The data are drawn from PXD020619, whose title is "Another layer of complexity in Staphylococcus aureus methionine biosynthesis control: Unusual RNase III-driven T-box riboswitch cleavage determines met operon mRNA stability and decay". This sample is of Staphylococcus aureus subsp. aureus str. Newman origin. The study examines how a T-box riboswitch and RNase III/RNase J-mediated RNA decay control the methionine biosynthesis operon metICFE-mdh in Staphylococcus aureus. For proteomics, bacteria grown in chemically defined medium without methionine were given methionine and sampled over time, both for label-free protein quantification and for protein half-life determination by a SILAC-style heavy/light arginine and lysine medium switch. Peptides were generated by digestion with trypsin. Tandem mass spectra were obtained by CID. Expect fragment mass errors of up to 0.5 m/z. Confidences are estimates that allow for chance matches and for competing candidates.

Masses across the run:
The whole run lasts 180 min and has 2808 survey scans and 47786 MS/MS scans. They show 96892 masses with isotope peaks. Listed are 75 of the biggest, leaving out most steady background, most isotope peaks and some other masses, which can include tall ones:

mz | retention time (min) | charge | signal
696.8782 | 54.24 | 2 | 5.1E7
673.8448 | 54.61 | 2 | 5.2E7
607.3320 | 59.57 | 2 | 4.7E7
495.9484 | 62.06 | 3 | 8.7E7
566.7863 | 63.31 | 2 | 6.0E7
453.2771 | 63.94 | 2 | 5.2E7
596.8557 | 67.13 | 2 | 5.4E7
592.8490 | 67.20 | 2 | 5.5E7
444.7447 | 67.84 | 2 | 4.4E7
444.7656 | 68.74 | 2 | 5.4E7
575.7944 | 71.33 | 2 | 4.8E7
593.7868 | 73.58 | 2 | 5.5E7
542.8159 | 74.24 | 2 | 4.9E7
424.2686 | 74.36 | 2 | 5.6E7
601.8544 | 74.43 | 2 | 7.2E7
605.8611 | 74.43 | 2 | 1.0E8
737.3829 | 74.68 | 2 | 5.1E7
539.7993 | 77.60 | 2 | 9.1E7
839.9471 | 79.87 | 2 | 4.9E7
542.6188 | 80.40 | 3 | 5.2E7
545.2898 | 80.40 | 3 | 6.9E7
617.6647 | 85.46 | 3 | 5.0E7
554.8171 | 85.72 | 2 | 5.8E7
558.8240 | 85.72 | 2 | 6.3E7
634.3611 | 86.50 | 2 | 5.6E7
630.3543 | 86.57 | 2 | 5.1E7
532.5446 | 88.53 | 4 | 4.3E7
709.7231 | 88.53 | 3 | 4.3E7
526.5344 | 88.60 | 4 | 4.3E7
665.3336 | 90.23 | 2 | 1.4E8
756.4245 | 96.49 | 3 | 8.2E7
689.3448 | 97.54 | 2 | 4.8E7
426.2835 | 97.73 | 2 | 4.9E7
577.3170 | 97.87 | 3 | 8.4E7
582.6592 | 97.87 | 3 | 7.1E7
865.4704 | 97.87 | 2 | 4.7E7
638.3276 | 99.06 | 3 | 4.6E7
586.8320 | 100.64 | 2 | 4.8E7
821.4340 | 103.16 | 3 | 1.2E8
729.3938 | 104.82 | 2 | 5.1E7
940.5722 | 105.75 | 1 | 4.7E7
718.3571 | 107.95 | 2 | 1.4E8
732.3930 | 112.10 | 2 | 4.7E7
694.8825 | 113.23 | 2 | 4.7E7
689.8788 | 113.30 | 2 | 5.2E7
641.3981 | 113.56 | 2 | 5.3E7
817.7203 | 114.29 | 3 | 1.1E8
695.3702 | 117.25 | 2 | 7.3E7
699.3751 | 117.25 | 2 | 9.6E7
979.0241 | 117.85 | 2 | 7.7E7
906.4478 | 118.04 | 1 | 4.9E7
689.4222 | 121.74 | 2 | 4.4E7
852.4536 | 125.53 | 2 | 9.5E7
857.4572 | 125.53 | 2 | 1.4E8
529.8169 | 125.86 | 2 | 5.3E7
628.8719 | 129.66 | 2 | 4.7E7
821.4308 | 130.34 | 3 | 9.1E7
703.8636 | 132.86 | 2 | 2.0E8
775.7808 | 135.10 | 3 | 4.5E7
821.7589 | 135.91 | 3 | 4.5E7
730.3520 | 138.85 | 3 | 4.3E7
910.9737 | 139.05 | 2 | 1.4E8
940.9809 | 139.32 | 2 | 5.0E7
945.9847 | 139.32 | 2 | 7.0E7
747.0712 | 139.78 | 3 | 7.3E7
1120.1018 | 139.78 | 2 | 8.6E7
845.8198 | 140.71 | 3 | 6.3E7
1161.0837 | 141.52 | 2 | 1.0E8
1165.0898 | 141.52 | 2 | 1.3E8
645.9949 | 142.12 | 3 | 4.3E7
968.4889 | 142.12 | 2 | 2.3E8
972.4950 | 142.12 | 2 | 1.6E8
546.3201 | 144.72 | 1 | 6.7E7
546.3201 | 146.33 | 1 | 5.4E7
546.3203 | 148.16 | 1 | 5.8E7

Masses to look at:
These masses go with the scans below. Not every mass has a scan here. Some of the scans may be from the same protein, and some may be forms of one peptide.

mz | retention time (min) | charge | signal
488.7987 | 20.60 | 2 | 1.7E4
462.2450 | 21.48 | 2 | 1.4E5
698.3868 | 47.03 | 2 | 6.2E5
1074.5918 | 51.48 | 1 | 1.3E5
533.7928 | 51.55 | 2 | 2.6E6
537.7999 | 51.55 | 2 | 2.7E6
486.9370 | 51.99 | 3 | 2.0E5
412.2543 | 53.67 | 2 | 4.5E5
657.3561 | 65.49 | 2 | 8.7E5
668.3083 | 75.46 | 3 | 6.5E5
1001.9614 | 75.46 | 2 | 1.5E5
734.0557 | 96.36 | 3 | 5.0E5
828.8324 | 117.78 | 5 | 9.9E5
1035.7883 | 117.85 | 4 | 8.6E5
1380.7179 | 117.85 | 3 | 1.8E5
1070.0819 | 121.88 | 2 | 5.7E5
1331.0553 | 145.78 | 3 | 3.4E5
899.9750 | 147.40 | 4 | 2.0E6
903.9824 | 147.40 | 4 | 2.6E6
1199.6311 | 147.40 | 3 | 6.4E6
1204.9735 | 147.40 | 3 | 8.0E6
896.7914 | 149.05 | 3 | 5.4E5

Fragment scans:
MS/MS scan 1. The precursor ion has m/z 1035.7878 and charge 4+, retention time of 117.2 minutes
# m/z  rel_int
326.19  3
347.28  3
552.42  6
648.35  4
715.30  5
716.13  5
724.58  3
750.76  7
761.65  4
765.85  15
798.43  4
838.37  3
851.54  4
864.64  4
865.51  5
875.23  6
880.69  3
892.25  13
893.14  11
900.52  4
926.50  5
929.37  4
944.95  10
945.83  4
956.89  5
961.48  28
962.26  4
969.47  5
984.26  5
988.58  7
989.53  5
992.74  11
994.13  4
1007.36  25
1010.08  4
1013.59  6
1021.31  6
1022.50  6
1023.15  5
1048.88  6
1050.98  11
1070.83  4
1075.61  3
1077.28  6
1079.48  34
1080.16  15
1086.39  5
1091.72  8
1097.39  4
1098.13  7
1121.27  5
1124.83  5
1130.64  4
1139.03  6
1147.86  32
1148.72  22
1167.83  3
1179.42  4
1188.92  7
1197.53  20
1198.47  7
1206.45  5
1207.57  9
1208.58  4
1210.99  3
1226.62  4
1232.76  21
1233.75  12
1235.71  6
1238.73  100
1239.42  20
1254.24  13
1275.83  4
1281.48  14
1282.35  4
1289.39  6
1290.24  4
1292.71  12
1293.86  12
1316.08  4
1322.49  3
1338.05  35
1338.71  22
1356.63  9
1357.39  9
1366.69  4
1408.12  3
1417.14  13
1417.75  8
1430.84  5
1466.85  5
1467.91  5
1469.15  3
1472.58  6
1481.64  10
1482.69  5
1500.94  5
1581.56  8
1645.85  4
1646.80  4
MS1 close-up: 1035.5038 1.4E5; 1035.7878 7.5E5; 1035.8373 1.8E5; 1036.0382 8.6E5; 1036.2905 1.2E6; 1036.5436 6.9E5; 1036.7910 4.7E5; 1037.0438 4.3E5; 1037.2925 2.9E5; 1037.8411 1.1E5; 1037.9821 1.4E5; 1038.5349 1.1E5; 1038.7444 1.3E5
Best hit: DAIKPNLVQSIEGTPALVHGGPFANIAHGC(+57.02)NSILATETAR (confidence 99%)
Assignments:
y36+++: 1238.73
y26++: 1338.05
y21++: 1079.48
y22++: 1147.86
y9: 961.48
y23++: 1197.53
y26+++: 892.25
y28++: 1417.14
y12: 1292.71
y12 isotope: 1293.86
b19++: 992.74
y20++: 1050.98
y29++: 1481.64
y28+++: 944.95
b27++: 1356.63
b24++: 1207.57
b22++: 1098.13
y11: 1235.71
y25++: 1289.39
b14: 1466.85
b14 isotope: 1467.91
b8: 851.54
y6: 648.35
y3: 347.28
y10: 1075.61

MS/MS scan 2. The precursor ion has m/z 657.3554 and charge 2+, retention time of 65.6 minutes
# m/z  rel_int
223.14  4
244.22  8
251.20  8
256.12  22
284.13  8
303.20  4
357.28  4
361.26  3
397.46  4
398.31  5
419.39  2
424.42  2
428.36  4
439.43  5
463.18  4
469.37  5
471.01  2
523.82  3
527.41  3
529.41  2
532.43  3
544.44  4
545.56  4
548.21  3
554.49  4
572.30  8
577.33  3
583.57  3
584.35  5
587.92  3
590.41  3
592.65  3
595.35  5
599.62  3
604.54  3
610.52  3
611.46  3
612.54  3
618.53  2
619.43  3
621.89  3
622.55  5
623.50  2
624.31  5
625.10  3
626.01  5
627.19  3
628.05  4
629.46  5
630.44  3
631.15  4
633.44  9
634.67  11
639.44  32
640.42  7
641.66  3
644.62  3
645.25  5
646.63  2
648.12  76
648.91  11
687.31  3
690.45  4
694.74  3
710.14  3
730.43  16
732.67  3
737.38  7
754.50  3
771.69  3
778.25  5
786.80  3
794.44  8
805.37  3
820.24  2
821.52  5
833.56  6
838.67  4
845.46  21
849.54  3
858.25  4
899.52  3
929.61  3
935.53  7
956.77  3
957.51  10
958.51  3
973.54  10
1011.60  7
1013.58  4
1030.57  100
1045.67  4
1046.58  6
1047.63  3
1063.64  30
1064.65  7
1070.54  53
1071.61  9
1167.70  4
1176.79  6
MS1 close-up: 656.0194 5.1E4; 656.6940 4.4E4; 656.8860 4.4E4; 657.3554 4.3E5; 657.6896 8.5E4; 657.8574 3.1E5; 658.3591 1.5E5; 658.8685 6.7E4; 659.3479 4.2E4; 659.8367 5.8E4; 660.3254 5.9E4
Best hit: HIQNMIGYIPK (confidence 99%)
Assignments:
parent-H2O++: 648.12
b9: 1070.54
y9: 1063.64
b8: 957.51
b9 isotope: 1071.61
b7: 794.44
b2: 251.20
y2: 244.22
y9 isotope: 1064.65
y8: 935.53
b6: 737.38
y9-NH3: 1046.58
b5: 624.31
y7: 821.52
b10: 1167.70
a2: 223.14
y6: 690.45
y3: 357.28
b8 isotope: 958.51
b3-H2O: 361.26
y9-NH3 isotope: 1047.63
y5: 577.33

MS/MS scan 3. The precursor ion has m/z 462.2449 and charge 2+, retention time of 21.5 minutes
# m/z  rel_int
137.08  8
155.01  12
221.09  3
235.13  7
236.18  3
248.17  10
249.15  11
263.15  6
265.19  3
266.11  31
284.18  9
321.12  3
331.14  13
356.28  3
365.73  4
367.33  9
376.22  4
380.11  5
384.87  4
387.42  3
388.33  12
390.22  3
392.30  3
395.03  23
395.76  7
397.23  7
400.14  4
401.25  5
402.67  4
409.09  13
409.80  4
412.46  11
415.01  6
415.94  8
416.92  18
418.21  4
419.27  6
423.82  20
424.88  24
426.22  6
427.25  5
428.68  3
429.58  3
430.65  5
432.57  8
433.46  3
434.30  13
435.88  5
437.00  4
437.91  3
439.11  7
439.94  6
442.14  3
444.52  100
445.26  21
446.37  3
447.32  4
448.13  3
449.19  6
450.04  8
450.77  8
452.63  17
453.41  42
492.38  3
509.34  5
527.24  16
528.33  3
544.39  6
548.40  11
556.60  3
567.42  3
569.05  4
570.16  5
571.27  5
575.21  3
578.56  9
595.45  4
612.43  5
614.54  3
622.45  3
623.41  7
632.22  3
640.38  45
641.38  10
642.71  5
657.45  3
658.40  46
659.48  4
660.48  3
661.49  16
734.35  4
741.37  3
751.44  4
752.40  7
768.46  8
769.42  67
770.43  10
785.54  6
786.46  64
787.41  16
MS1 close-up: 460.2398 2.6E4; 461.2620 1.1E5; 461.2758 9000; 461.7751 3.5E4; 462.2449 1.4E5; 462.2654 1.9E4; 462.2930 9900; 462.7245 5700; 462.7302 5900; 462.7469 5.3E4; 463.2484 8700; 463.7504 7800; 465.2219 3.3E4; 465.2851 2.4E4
Best hit: HQNFIEK(+8.01) (confidence 99%)
Assignments:
b6: 769.42
y6: 786.46
y5: 658.40
b5: 640.38
parent-H2O++: 453.41
b2: 266.11
y6 isotope: 787.41
b4: 527.24
y1: 155.01
b2-NH3: 249.15
b6 isotope: 770.43
b2-H2O: 248.17
y2: 284.18
y1-H2O: 137.08
y6-H2O: 768.46
y3: 397.23
b6-NH3: 752.40
y4: 544.39
b4-H2O: 509.34
b6-H2O: 751.44
y5 isotope: 659.48
b4 isotope: 528.33

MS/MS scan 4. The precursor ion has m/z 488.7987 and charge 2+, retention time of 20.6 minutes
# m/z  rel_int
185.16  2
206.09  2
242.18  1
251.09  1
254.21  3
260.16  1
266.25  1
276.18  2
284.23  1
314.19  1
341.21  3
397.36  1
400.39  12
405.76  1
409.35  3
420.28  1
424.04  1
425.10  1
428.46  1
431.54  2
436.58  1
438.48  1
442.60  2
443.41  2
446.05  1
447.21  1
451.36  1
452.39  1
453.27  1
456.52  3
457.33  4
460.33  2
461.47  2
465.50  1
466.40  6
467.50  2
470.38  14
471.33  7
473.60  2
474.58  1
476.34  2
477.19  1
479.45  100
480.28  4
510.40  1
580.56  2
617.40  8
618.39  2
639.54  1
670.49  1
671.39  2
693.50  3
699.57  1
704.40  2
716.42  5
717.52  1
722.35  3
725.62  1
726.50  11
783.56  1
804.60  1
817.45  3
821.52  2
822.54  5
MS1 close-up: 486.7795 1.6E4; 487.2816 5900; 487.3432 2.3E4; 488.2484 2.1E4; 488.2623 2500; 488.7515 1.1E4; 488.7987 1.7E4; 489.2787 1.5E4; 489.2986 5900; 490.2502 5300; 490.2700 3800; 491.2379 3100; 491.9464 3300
Best hit: R(+10.01)AIQTLEK(+8.01) (confidence 90%)
Assignments:
b4: 479.45
b7: 822.54
b6: 693.50
y6-NH3: 722.35

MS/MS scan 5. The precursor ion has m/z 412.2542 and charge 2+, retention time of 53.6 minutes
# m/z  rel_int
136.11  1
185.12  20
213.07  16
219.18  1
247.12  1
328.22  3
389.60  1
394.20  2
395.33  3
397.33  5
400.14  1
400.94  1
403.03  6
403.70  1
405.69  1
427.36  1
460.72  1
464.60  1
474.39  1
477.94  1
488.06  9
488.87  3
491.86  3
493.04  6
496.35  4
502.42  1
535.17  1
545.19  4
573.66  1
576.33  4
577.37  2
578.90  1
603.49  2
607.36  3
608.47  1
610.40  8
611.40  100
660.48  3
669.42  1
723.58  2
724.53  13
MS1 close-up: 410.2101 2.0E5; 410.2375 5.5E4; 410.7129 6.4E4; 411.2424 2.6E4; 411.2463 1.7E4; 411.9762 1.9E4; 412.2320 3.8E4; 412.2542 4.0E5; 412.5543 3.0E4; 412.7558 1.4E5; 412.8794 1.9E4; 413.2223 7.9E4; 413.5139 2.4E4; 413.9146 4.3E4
Best hit: VLDVIEK(+8.01) (confidence 99%)
Assignments:
y5: 611.40
a2: 185.12
b2: 213.07
y6: 724.53
y3: 397.33
y4: 496.35
b3: 328.22

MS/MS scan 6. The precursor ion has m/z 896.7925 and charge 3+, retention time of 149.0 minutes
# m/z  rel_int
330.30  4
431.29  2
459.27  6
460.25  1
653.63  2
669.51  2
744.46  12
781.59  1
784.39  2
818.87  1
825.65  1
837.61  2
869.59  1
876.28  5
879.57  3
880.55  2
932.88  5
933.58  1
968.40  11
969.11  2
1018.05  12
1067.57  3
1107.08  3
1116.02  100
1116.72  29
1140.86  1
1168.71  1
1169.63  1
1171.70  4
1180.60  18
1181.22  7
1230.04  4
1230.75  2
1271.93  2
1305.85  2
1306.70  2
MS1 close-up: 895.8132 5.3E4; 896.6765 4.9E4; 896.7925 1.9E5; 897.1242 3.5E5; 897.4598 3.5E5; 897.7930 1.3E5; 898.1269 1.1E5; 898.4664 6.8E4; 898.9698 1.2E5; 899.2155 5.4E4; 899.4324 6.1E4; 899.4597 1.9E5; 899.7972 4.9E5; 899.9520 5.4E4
Best hit: (+26.02)-FGVEPVVAINAFIHDTDAEVEYVK (confidence 85%)
Assignments:
y20++: 1116.02
y20+++: 744.46
y17++: 968.40
b4: 459.27
y16++: 932.88
y15++: 876.28
y22++: 1230.04
b3: 330.30
b23++: 1271.93
b4 isotope: 460.25

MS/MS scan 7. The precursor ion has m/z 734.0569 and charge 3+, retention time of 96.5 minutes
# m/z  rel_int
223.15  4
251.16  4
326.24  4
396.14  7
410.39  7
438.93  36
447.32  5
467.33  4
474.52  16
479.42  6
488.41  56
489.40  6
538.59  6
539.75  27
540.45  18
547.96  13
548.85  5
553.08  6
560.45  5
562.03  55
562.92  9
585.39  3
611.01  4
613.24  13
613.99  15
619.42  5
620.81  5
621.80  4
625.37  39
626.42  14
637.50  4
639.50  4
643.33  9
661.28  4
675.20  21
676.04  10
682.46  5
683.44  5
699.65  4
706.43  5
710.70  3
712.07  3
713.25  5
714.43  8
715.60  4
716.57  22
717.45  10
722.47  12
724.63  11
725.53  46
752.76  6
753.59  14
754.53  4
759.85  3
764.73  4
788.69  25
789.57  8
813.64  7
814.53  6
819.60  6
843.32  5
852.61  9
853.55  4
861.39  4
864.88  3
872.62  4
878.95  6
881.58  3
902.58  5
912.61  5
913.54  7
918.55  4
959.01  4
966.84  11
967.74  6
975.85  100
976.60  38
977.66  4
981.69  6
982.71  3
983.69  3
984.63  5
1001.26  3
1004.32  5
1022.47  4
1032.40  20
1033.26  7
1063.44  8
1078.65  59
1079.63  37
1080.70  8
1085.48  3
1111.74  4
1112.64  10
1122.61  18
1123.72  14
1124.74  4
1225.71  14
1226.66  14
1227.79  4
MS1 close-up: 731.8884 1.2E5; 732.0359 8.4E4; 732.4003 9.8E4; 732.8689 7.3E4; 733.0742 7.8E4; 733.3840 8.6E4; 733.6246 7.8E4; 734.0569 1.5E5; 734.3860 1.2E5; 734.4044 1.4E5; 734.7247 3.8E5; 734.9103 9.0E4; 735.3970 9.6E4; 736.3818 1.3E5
Best hit: HIFNLGHGVFPEVQPETLR(+10.01) (confidence 99%)
Assignments:
y17++: 975.85
y9: 1078.65
b9++: 488.41
b10++: 562.03
y5 or b5: 625.37
y9 isotope: 1079.63
b8++: 438.93
y9++: 539.75
y14++ or b14++: 788.69
b12++: 675.20
y18++: 1032.40
b10: 1122.61
b10 isotope: 1123.72
y6: 753.59
y10: 1225.71
y10++: 613.24
b13++: 724.63
y7: 852.61
y8: 981.69
b7: 819.60
b6: 682.46
y7 isotope: 853.55
b2: 251.16
y6 isotope: 754.53
y8 isotope: 982.71

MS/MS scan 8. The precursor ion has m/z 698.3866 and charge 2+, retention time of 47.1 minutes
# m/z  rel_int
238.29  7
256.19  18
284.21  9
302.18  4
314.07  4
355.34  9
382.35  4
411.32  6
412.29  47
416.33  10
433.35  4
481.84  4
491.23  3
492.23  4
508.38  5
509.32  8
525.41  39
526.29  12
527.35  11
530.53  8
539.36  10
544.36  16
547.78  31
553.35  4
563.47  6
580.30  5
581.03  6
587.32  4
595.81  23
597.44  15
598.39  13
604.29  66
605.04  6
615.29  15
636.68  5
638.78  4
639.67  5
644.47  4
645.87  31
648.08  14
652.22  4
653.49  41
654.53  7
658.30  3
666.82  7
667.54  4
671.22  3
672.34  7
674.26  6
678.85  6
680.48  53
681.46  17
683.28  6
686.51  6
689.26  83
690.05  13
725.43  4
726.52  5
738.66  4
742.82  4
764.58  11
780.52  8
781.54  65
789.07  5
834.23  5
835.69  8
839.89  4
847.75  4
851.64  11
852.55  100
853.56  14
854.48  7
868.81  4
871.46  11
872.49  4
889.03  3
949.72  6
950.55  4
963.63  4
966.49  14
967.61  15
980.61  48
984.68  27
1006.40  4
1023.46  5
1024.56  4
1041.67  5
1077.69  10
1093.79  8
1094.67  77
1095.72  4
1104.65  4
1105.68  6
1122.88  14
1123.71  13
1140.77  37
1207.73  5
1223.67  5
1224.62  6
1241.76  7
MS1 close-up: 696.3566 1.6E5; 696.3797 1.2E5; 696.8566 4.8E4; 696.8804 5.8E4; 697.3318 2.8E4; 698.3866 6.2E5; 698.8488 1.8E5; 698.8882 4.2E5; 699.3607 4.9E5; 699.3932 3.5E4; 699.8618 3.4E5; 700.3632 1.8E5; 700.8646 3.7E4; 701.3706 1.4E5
Best hit: TSINQAQQLGVTK(+8.01) (confidence 99%)
Assignments:
y8: 852.55
parent-H2O++: 689.26
y10: 1094.67
y11++: 604.29
y7: 781.54
y9: 980.61
y4: 412.29
y6: 653.49
y5: 525.41
b11: 1140.77
y10++: 547.78
b9: 984.68
y2: 256.19
b5: 544.36
b6: 615.29
b9-NH3: 967.61
b6-H2O: 597.44
b9-H2O: 966.49
y8 isotope: 853.56
y12++: 648.08
b8: 871.46
y7-NH3: 764.58
y10-NH3: 1077.69
b4: 416.33
y3: 355.34
b3-H2O: 284.21
b12: 1241.76
y6 isotope: 654.53
y2-H2O: 238.29
b12-NH3: 1224.62
b10: 1041.67
y5-NH3: 508.38
y11: 1207.73
b12-H2O: 1223.67
y10 isotope: 1095.72
b8 isotope: 872.49
y9-NH3: 963.63
b7-H2O: 725.43
a6: 587.32
b3: 302.18

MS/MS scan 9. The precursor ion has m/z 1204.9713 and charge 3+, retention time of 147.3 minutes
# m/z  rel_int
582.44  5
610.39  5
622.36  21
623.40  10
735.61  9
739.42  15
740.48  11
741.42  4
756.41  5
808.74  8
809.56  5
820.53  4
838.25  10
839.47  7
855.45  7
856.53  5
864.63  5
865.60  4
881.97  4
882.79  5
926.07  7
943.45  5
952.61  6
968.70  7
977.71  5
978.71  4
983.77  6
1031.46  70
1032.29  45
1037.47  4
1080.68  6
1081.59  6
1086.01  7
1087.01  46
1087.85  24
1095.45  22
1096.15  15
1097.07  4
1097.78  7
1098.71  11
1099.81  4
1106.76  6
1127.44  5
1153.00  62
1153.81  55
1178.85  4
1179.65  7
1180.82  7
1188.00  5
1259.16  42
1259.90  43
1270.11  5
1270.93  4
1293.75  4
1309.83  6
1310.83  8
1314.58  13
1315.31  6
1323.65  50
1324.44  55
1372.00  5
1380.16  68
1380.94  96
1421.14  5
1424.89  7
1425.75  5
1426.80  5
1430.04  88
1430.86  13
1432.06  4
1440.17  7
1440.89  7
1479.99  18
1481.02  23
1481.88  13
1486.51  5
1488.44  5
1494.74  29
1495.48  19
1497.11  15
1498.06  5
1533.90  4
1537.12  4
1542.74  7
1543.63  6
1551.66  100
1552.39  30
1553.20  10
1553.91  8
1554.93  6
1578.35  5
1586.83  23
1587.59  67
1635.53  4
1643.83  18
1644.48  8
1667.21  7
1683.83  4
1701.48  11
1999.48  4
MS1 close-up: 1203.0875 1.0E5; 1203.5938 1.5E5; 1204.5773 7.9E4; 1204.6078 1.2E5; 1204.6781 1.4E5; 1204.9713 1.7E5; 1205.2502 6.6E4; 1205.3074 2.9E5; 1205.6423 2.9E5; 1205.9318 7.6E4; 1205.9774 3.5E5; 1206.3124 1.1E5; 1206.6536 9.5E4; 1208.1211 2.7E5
Best hit: GGVDLANEVLEVIDQPNSFK(+8.01)PLYELELPLEQK(+8.01) (confidence 99%)
Assignments:
y17++: 1031.46
y23++: 1380.16
y19++: 1153.00
y22++: 1323.65
y21++: 1259.16
y27++: 1586.83
y18++: 1095.45
y5: 622.36
y12: 1479.99
b8-NH3: 739.42
y22-H2O++ or y22-NH3++: 1314.58
b9-NH3: 838.25
y5 isotope: 623.40
y6: 735.61
b14: 1424.89
b9: 855.45
b10: 968.70
b12-NH3: 1179.65
y9: 1106.76
b8: 756.41
b14 isotope: 1425.75
y7: 864.63
y8: 977.71
b9 isotope: 856.53

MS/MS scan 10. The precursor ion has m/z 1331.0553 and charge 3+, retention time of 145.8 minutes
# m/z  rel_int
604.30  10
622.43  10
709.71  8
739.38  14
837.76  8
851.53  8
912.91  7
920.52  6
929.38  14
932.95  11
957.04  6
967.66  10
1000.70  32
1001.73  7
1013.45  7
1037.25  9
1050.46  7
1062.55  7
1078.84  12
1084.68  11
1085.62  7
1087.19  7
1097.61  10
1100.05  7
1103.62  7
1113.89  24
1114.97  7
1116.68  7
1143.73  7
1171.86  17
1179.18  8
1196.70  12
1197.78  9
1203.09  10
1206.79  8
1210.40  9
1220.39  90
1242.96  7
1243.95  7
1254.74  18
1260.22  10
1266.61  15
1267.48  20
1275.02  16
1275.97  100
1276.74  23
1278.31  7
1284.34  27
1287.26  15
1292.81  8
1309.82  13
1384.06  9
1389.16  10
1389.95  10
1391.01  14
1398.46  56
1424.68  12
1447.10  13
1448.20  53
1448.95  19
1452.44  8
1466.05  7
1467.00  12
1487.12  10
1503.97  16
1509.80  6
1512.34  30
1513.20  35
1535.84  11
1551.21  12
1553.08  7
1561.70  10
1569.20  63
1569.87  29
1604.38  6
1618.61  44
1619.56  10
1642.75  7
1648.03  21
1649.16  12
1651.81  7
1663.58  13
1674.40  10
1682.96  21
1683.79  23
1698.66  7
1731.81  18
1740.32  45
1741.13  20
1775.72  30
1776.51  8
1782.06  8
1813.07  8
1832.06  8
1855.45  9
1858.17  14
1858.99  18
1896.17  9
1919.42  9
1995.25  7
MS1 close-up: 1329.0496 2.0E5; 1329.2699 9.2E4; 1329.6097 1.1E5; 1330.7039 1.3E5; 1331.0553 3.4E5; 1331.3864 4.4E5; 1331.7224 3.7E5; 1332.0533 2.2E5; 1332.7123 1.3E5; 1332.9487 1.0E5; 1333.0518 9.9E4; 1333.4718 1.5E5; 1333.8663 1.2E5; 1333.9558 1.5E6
Relative to scan 9, this peptide measures about 378.25 Da heavier. Recurring here: that scan's b14. Moved by the same mass, divided by the ion's charge: scan 9's y5 to 1000.70 (y8 here), y6 to 1113.89 (y9 here), y7 to 1242.96 (y10 here), y12 to 1858.17 (y15 here), y17++ to 1220.39 (y20++ here).
Best hit: GGVDLANEVLEVIDQPNSFK(+8.01)PLYELELPLEQK(+8.01)IEK(+8.01) (confidence 99%)
Assignments:
y20++: 1220.39
y26++: 1569.20
y23++: 1398.46
y24++: 1448.20
y29++: 1740.32
y27++: 1618.61
y8: 1000.70
y30++: 1775.72
y25++: 1512.34
y21++: 1284.34
y9: 1113.89
y13: 1648.03
y28++: 1682.96
y15 isotope: 1858.99
y19++: 1171.86
b8-NH3: 739.38
y15: 1858.17
b13: 1309.82
b12: 1196.70
b14: 1424.68
y13 isotope: 1649.16
y12-H2O: 1467.00
b15-NH3 or b28-H2O++: 1535.84
y23+++: 932.95
y32+++: 1260.22
b11: 1097.61
b12 isotope: 1197.78
b34++: 1919.42
b13-NH3: 1292.81
y31++: 1832.06
y10: 1242.96
b15: 1553.08
y8 isotope: 1001.73
y10 isotope: 1243.95

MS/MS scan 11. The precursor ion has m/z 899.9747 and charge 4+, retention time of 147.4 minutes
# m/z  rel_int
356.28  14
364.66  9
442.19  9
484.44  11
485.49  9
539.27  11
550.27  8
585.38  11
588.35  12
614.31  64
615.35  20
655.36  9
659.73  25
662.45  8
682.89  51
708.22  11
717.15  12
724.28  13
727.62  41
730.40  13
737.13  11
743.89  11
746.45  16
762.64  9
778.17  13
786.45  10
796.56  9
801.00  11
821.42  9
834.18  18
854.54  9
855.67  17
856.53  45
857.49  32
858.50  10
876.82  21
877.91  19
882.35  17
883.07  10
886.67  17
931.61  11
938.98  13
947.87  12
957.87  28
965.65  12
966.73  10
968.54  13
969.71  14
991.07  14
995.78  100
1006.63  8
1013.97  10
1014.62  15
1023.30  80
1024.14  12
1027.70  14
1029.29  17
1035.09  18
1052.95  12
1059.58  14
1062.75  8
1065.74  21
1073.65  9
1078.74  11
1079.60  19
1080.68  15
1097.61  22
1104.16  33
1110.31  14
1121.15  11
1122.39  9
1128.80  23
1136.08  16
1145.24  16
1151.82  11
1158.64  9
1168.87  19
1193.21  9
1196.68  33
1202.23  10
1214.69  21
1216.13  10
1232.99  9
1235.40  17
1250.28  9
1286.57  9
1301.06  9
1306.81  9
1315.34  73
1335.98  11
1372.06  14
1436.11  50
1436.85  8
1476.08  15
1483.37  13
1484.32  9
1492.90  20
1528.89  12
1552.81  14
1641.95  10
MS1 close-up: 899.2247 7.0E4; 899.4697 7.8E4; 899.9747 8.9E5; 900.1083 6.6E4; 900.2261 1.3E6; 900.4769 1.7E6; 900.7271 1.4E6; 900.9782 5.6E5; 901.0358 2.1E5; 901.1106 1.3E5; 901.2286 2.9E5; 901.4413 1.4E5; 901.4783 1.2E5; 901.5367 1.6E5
Against scan 9, the neutral mass is about 16.02 Da lighter. Shared peaks include that scan's b10. Shifted by that mass, divided by the ion's charge: that scan's y17++ to 1023.30, y22++ to 1315.34, y23++ to 1372.06.
Best hit: GGVDLANEVLEVIDQPNSFKPLYELELPLEQK (confidence 99%)
Assignments:
y17++: 1023.30
y22++: 1315.34
y5: 614.31
b26++: 1436.11
y7: 856.53
y6: 727.62
b12: 1196.68
b11: 1097.61
y5 isotope: 615.35
b22++: 1168.87
b11-H2O: 1079.60
y8: 969.71
y23++: 1372.06
b15: 1552.81
b10: 968.54
b5: 442.19
b23++: 1250.28

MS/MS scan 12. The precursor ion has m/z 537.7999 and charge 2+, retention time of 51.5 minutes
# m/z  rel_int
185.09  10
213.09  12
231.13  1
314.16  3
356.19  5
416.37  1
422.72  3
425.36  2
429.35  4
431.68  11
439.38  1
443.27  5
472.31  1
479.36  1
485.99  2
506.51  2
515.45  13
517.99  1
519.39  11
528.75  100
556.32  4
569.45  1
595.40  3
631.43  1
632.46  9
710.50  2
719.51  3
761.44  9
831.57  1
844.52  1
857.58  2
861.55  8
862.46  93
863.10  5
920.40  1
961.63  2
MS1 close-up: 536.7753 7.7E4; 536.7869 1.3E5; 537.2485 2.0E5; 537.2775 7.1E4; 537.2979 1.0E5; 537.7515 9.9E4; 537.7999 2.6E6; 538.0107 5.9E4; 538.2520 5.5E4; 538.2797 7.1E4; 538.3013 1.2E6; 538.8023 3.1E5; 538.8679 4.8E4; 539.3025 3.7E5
Best hit: IVTEIYGGSK(+8.01) (confidence 99%)
Assignments:
parent-H2O++: 528.75
y8: 862.46
b2: 213.09
y5: 519.39
y8++: 431.68
a2: 185.09
y7: 761.44
y6: 632.46
y4: 356.19
b4: 443.27
b5: 556.32
b6: 719.51
b3: 314.16
y8-H2O++: 422.72
b4-H2O: 425.36

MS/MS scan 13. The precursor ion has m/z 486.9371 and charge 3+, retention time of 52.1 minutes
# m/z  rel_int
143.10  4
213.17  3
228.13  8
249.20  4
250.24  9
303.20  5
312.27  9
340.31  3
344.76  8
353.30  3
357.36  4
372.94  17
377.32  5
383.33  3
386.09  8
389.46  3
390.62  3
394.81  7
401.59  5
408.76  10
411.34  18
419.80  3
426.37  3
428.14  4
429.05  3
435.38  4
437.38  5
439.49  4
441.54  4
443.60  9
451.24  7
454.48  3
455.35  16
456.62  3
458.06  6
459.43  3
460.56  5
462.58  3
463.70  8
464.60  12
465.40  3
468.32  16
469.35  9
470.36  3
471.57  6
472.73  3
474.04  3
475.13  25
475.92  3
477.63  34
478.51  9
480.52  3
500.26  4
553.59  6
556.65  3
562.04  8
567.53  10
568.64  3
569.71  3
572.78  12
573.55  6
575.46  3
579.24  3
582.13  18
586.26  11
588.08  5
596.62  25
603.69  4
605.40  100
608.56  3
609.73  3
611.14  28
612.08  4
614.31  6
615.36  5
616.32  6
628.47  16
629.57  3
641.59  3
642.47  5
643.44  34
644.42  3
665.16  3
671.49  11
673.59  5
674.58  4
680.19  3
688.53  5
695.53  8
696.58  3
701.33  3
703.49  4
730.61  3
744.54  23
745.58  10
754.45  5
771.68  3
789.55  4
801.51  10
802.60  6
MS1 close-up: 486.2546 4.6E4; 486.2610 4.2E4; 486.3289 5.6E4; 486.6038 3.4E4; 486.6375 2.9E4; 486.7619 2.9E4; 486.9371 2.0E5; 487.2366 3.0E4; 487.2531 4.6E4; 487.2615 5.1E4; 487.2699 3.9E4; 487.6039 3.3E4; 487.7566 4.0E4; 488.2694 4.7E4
Best hit: LK(+8.01)PILDQGMENGK(+8.01) (confidence 99%)
Assignments:
y11++: 605.40
y6: 643.44
y4: 455.35
y5: 586.26
b7++: 408.76
b10++: 567.53
b2: 250.24
b6++: 344.76
b6: 688.53
y6 isotope: 644.42

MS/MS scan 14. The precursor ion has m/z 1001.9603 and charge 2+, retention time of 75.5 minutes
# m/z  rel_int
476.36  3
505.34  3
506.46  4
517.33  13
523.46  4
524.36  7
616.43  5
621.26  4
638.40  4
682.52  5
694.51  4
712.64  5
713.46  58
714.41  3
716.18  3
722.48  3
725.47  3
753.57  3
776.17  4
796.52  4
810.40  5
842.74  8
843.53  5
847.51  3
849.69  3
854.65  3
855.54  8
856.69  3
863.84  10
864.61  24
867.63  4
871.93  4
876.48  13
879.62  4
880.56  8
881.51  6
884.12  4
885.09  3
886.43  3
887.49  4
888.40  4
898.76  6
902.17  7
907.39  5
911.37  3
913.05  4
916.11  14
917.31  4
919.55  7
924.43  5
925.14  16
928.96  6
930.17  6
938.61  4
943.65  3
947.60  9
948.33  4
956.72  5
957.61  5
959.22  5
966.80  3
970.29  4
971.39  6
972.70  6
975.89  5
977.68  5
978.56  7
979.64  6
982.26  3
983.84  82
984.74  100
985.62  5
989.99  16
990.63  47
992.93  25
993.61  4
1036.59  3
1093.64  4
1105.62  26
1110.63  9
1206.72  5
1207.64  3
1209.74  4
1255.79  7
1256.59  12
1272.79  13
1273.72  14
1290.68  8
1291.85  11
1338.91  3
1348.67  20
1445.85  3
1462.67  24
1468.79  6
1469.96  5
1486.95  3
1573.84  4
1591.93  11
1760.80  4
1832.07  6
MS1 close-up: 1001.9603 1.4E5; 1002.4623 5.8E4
Best hit: QFK(+8.01)ENGWDNYPVC(+57.02)MAK(+8.01) (confidence 99%)
Assignments:
y6: 713.46
y8: 990.63
y9: 1105.62
parent-H2O++: 992.93
y12: 1462.67
y14++: 864.61
y11: 1348.67
b15++: 925.14
b10-NH3 or y10-H2O: 1273.72
b15-H2O++: 916.11
y7: 876.48
b10-H2O: 1272.79
y4: 517.33
y10: 1291.85
y13: 1591.93
b9-NH3: 1110.63
b10: 1290.68
b7-H2O: 880.56
b4-NH3: 524.36
b12-H2O: 1468.79
y5: 616.43
b12-H2O isotope: 1469.96
b5-NH3: 638.40
b14-NH3: 1760.80
y13-H2O: 1573.84
b4-H2O: 523.46
y6 isotope: 714.41

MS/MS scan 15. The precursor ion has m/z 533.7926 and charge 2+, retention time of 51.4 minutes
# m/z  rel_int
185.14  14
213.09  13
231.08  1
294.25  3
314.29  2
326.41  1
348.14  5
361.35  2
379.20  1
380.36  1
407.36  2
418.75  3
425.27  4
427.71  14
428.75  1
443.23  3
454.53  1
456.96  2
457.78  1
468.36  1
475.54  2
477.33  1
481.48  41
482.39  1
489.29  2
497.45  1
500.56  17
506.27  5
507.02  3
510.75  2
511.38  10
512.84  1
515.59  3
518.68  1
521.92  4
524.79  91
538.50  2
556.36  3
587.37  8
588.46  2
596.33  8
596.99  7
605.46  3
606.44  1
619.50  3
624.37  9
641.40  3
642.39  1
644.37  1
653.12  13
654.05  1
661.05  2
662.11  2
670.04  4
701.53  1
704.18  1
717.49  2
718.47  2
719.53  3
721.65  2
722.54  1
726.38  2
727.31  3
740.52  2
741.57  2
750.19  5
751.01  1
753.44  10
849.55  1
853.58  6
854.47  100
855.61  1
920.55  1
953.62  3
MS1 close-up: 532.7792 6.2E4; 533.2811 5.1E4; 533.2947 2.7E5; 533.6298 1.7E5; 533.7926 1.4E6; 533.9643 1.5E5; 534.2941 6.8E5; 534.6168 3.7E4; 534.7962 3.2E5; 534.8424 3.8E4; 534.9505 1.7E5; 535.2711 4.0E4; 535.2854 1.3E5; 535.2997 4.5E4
Compared with scan 12, the neutral mass is about 8.01 Da lighter. The peaks in common include that scan's b2, b4, b5 and b6. Moved by the same mass: scan 12's y4 to 348.14, y5 to 511.38, y6 to 624.37, y7 to 753.44, y8 to 854.47.
Best hit: IVTEIYGGSK (confidence 99%)
Assignments:
y8: 854.47
parent-H2O++: 524.79
y8++: 427.71
a2: 185.14
b2: 213.09
y5: 511.38
y7: 753.44
y6: 624.37
y4: 348.14
b4-H2O: 425.27
b5: 556.36
y9: 953.62
b6: 719.53
b4: 443.23
y8 isotope: 855.61

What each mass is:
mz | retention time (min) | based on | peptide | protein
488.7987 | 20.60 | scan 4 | R(+10.01)AIQTLEK(+8.01) | DegV domain-containing protein (P0A0N2)
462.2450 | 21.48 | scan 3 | HQNFIEK(+8.01) | thioredoxin-dependent peroxiredoxin (A0A0H3K9A6)
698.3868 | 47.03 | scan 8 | TSINQAQQLGVTK(+8.01) | hemE
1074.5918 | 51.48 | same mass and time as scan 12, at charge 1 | IVTEIYGGSK(+8.01) | fhs
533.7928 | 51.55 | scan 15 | IVTEIYGGSK | fhs
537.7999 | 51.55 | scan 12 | IVTEIYGGSK(+8.01) | fhs
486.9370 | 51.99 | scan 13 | LK(+8.01)PILDQGMENGK(+8.01) | hemE
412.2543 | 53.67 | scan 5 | VLDVIEK(+8.01) | thioredoxin-dependent peroxiredoxin (A0A0H3K9A6)
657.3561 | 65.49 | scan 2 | HIQNMIGYIPK | pgcA
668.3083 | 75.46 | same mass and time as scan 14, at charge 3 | QFK(+8.01)ENGWDNYPVC(+57.02)MAK(+8.01) | fhs
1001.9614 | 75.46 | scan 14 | QFK(+8.01)ENGWDNYPVC(+57.02)MAK(+8.01) | fhs
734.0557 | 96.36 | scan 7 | HIFNLGHGVFPEVQPETLR(+10.01) | hemE
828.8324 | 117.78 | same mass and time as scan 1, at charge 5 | DAIKPNLVQSIEGTPALVHGGPFANIAHGC(+57.02)NSILATETAR | fhs
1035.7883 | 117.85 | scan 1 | DAIKPNLVQSIEGTPALVHGGPFANIAHGC(+57.02)NSILATETAR | fhs
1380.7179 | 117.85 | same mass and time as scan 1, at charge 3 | DAIKPNLVQSIEGTPALVHGGPFANIAHGC(+57.02)NSILATETAR | fhs
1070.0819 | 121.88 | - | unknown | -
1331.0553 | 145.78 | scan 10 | GGVDLANEVLEVIDQPNSFK(+8.01)PLYELELPLEQK(+8.01)IEK(+8.01) | fhs
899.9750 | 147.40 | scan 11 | GGVDLANEVLEVIDQPNSFKPLYELELPLEQK | fhs
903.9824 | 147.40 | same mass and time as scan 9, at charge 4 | GGVDLANEVLEVIDQPNSFK(+8.01)PLYELELPLEQK(+8.01) | fhs
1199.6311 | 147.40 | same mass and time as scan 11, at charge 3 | GGVDLANEVLEVIDQPNSFKPLYELELPLEQK | fhs
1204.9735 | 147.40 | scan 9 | GGVDLANEVLEVIDQPNSFK(+8.01)PLYELELPLEQK(+8.01) | fhs
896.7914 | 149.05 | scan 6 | (+26.02)-FGVEPVVAINAFIHDTDAEVEYVK | fhs

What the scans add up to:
- Scans 1, 6, 9, 10, 11, 12, 14 and 15: 6 peptides of Formate--tetrahydrofolate ligase (fhs, A6QHR5). These scans cover residues 250-289, 370-393, 415-459 and 472-487 of its 555 residues.
- Scans 3 and 5: 2 peptides of thioredoxin-dependent peroxiredoxin (NWMN_1755, A0A0H3K9A6). These scans cover residues 76-82 and 130-136 of its 151 residues.
- Scans 7, 8 and 13: 3 peptides of Uroporphyrinogen decarboxylase (hemE, A6QI15). These scans cover residues 268-280 and 302-333 of its 345 residues.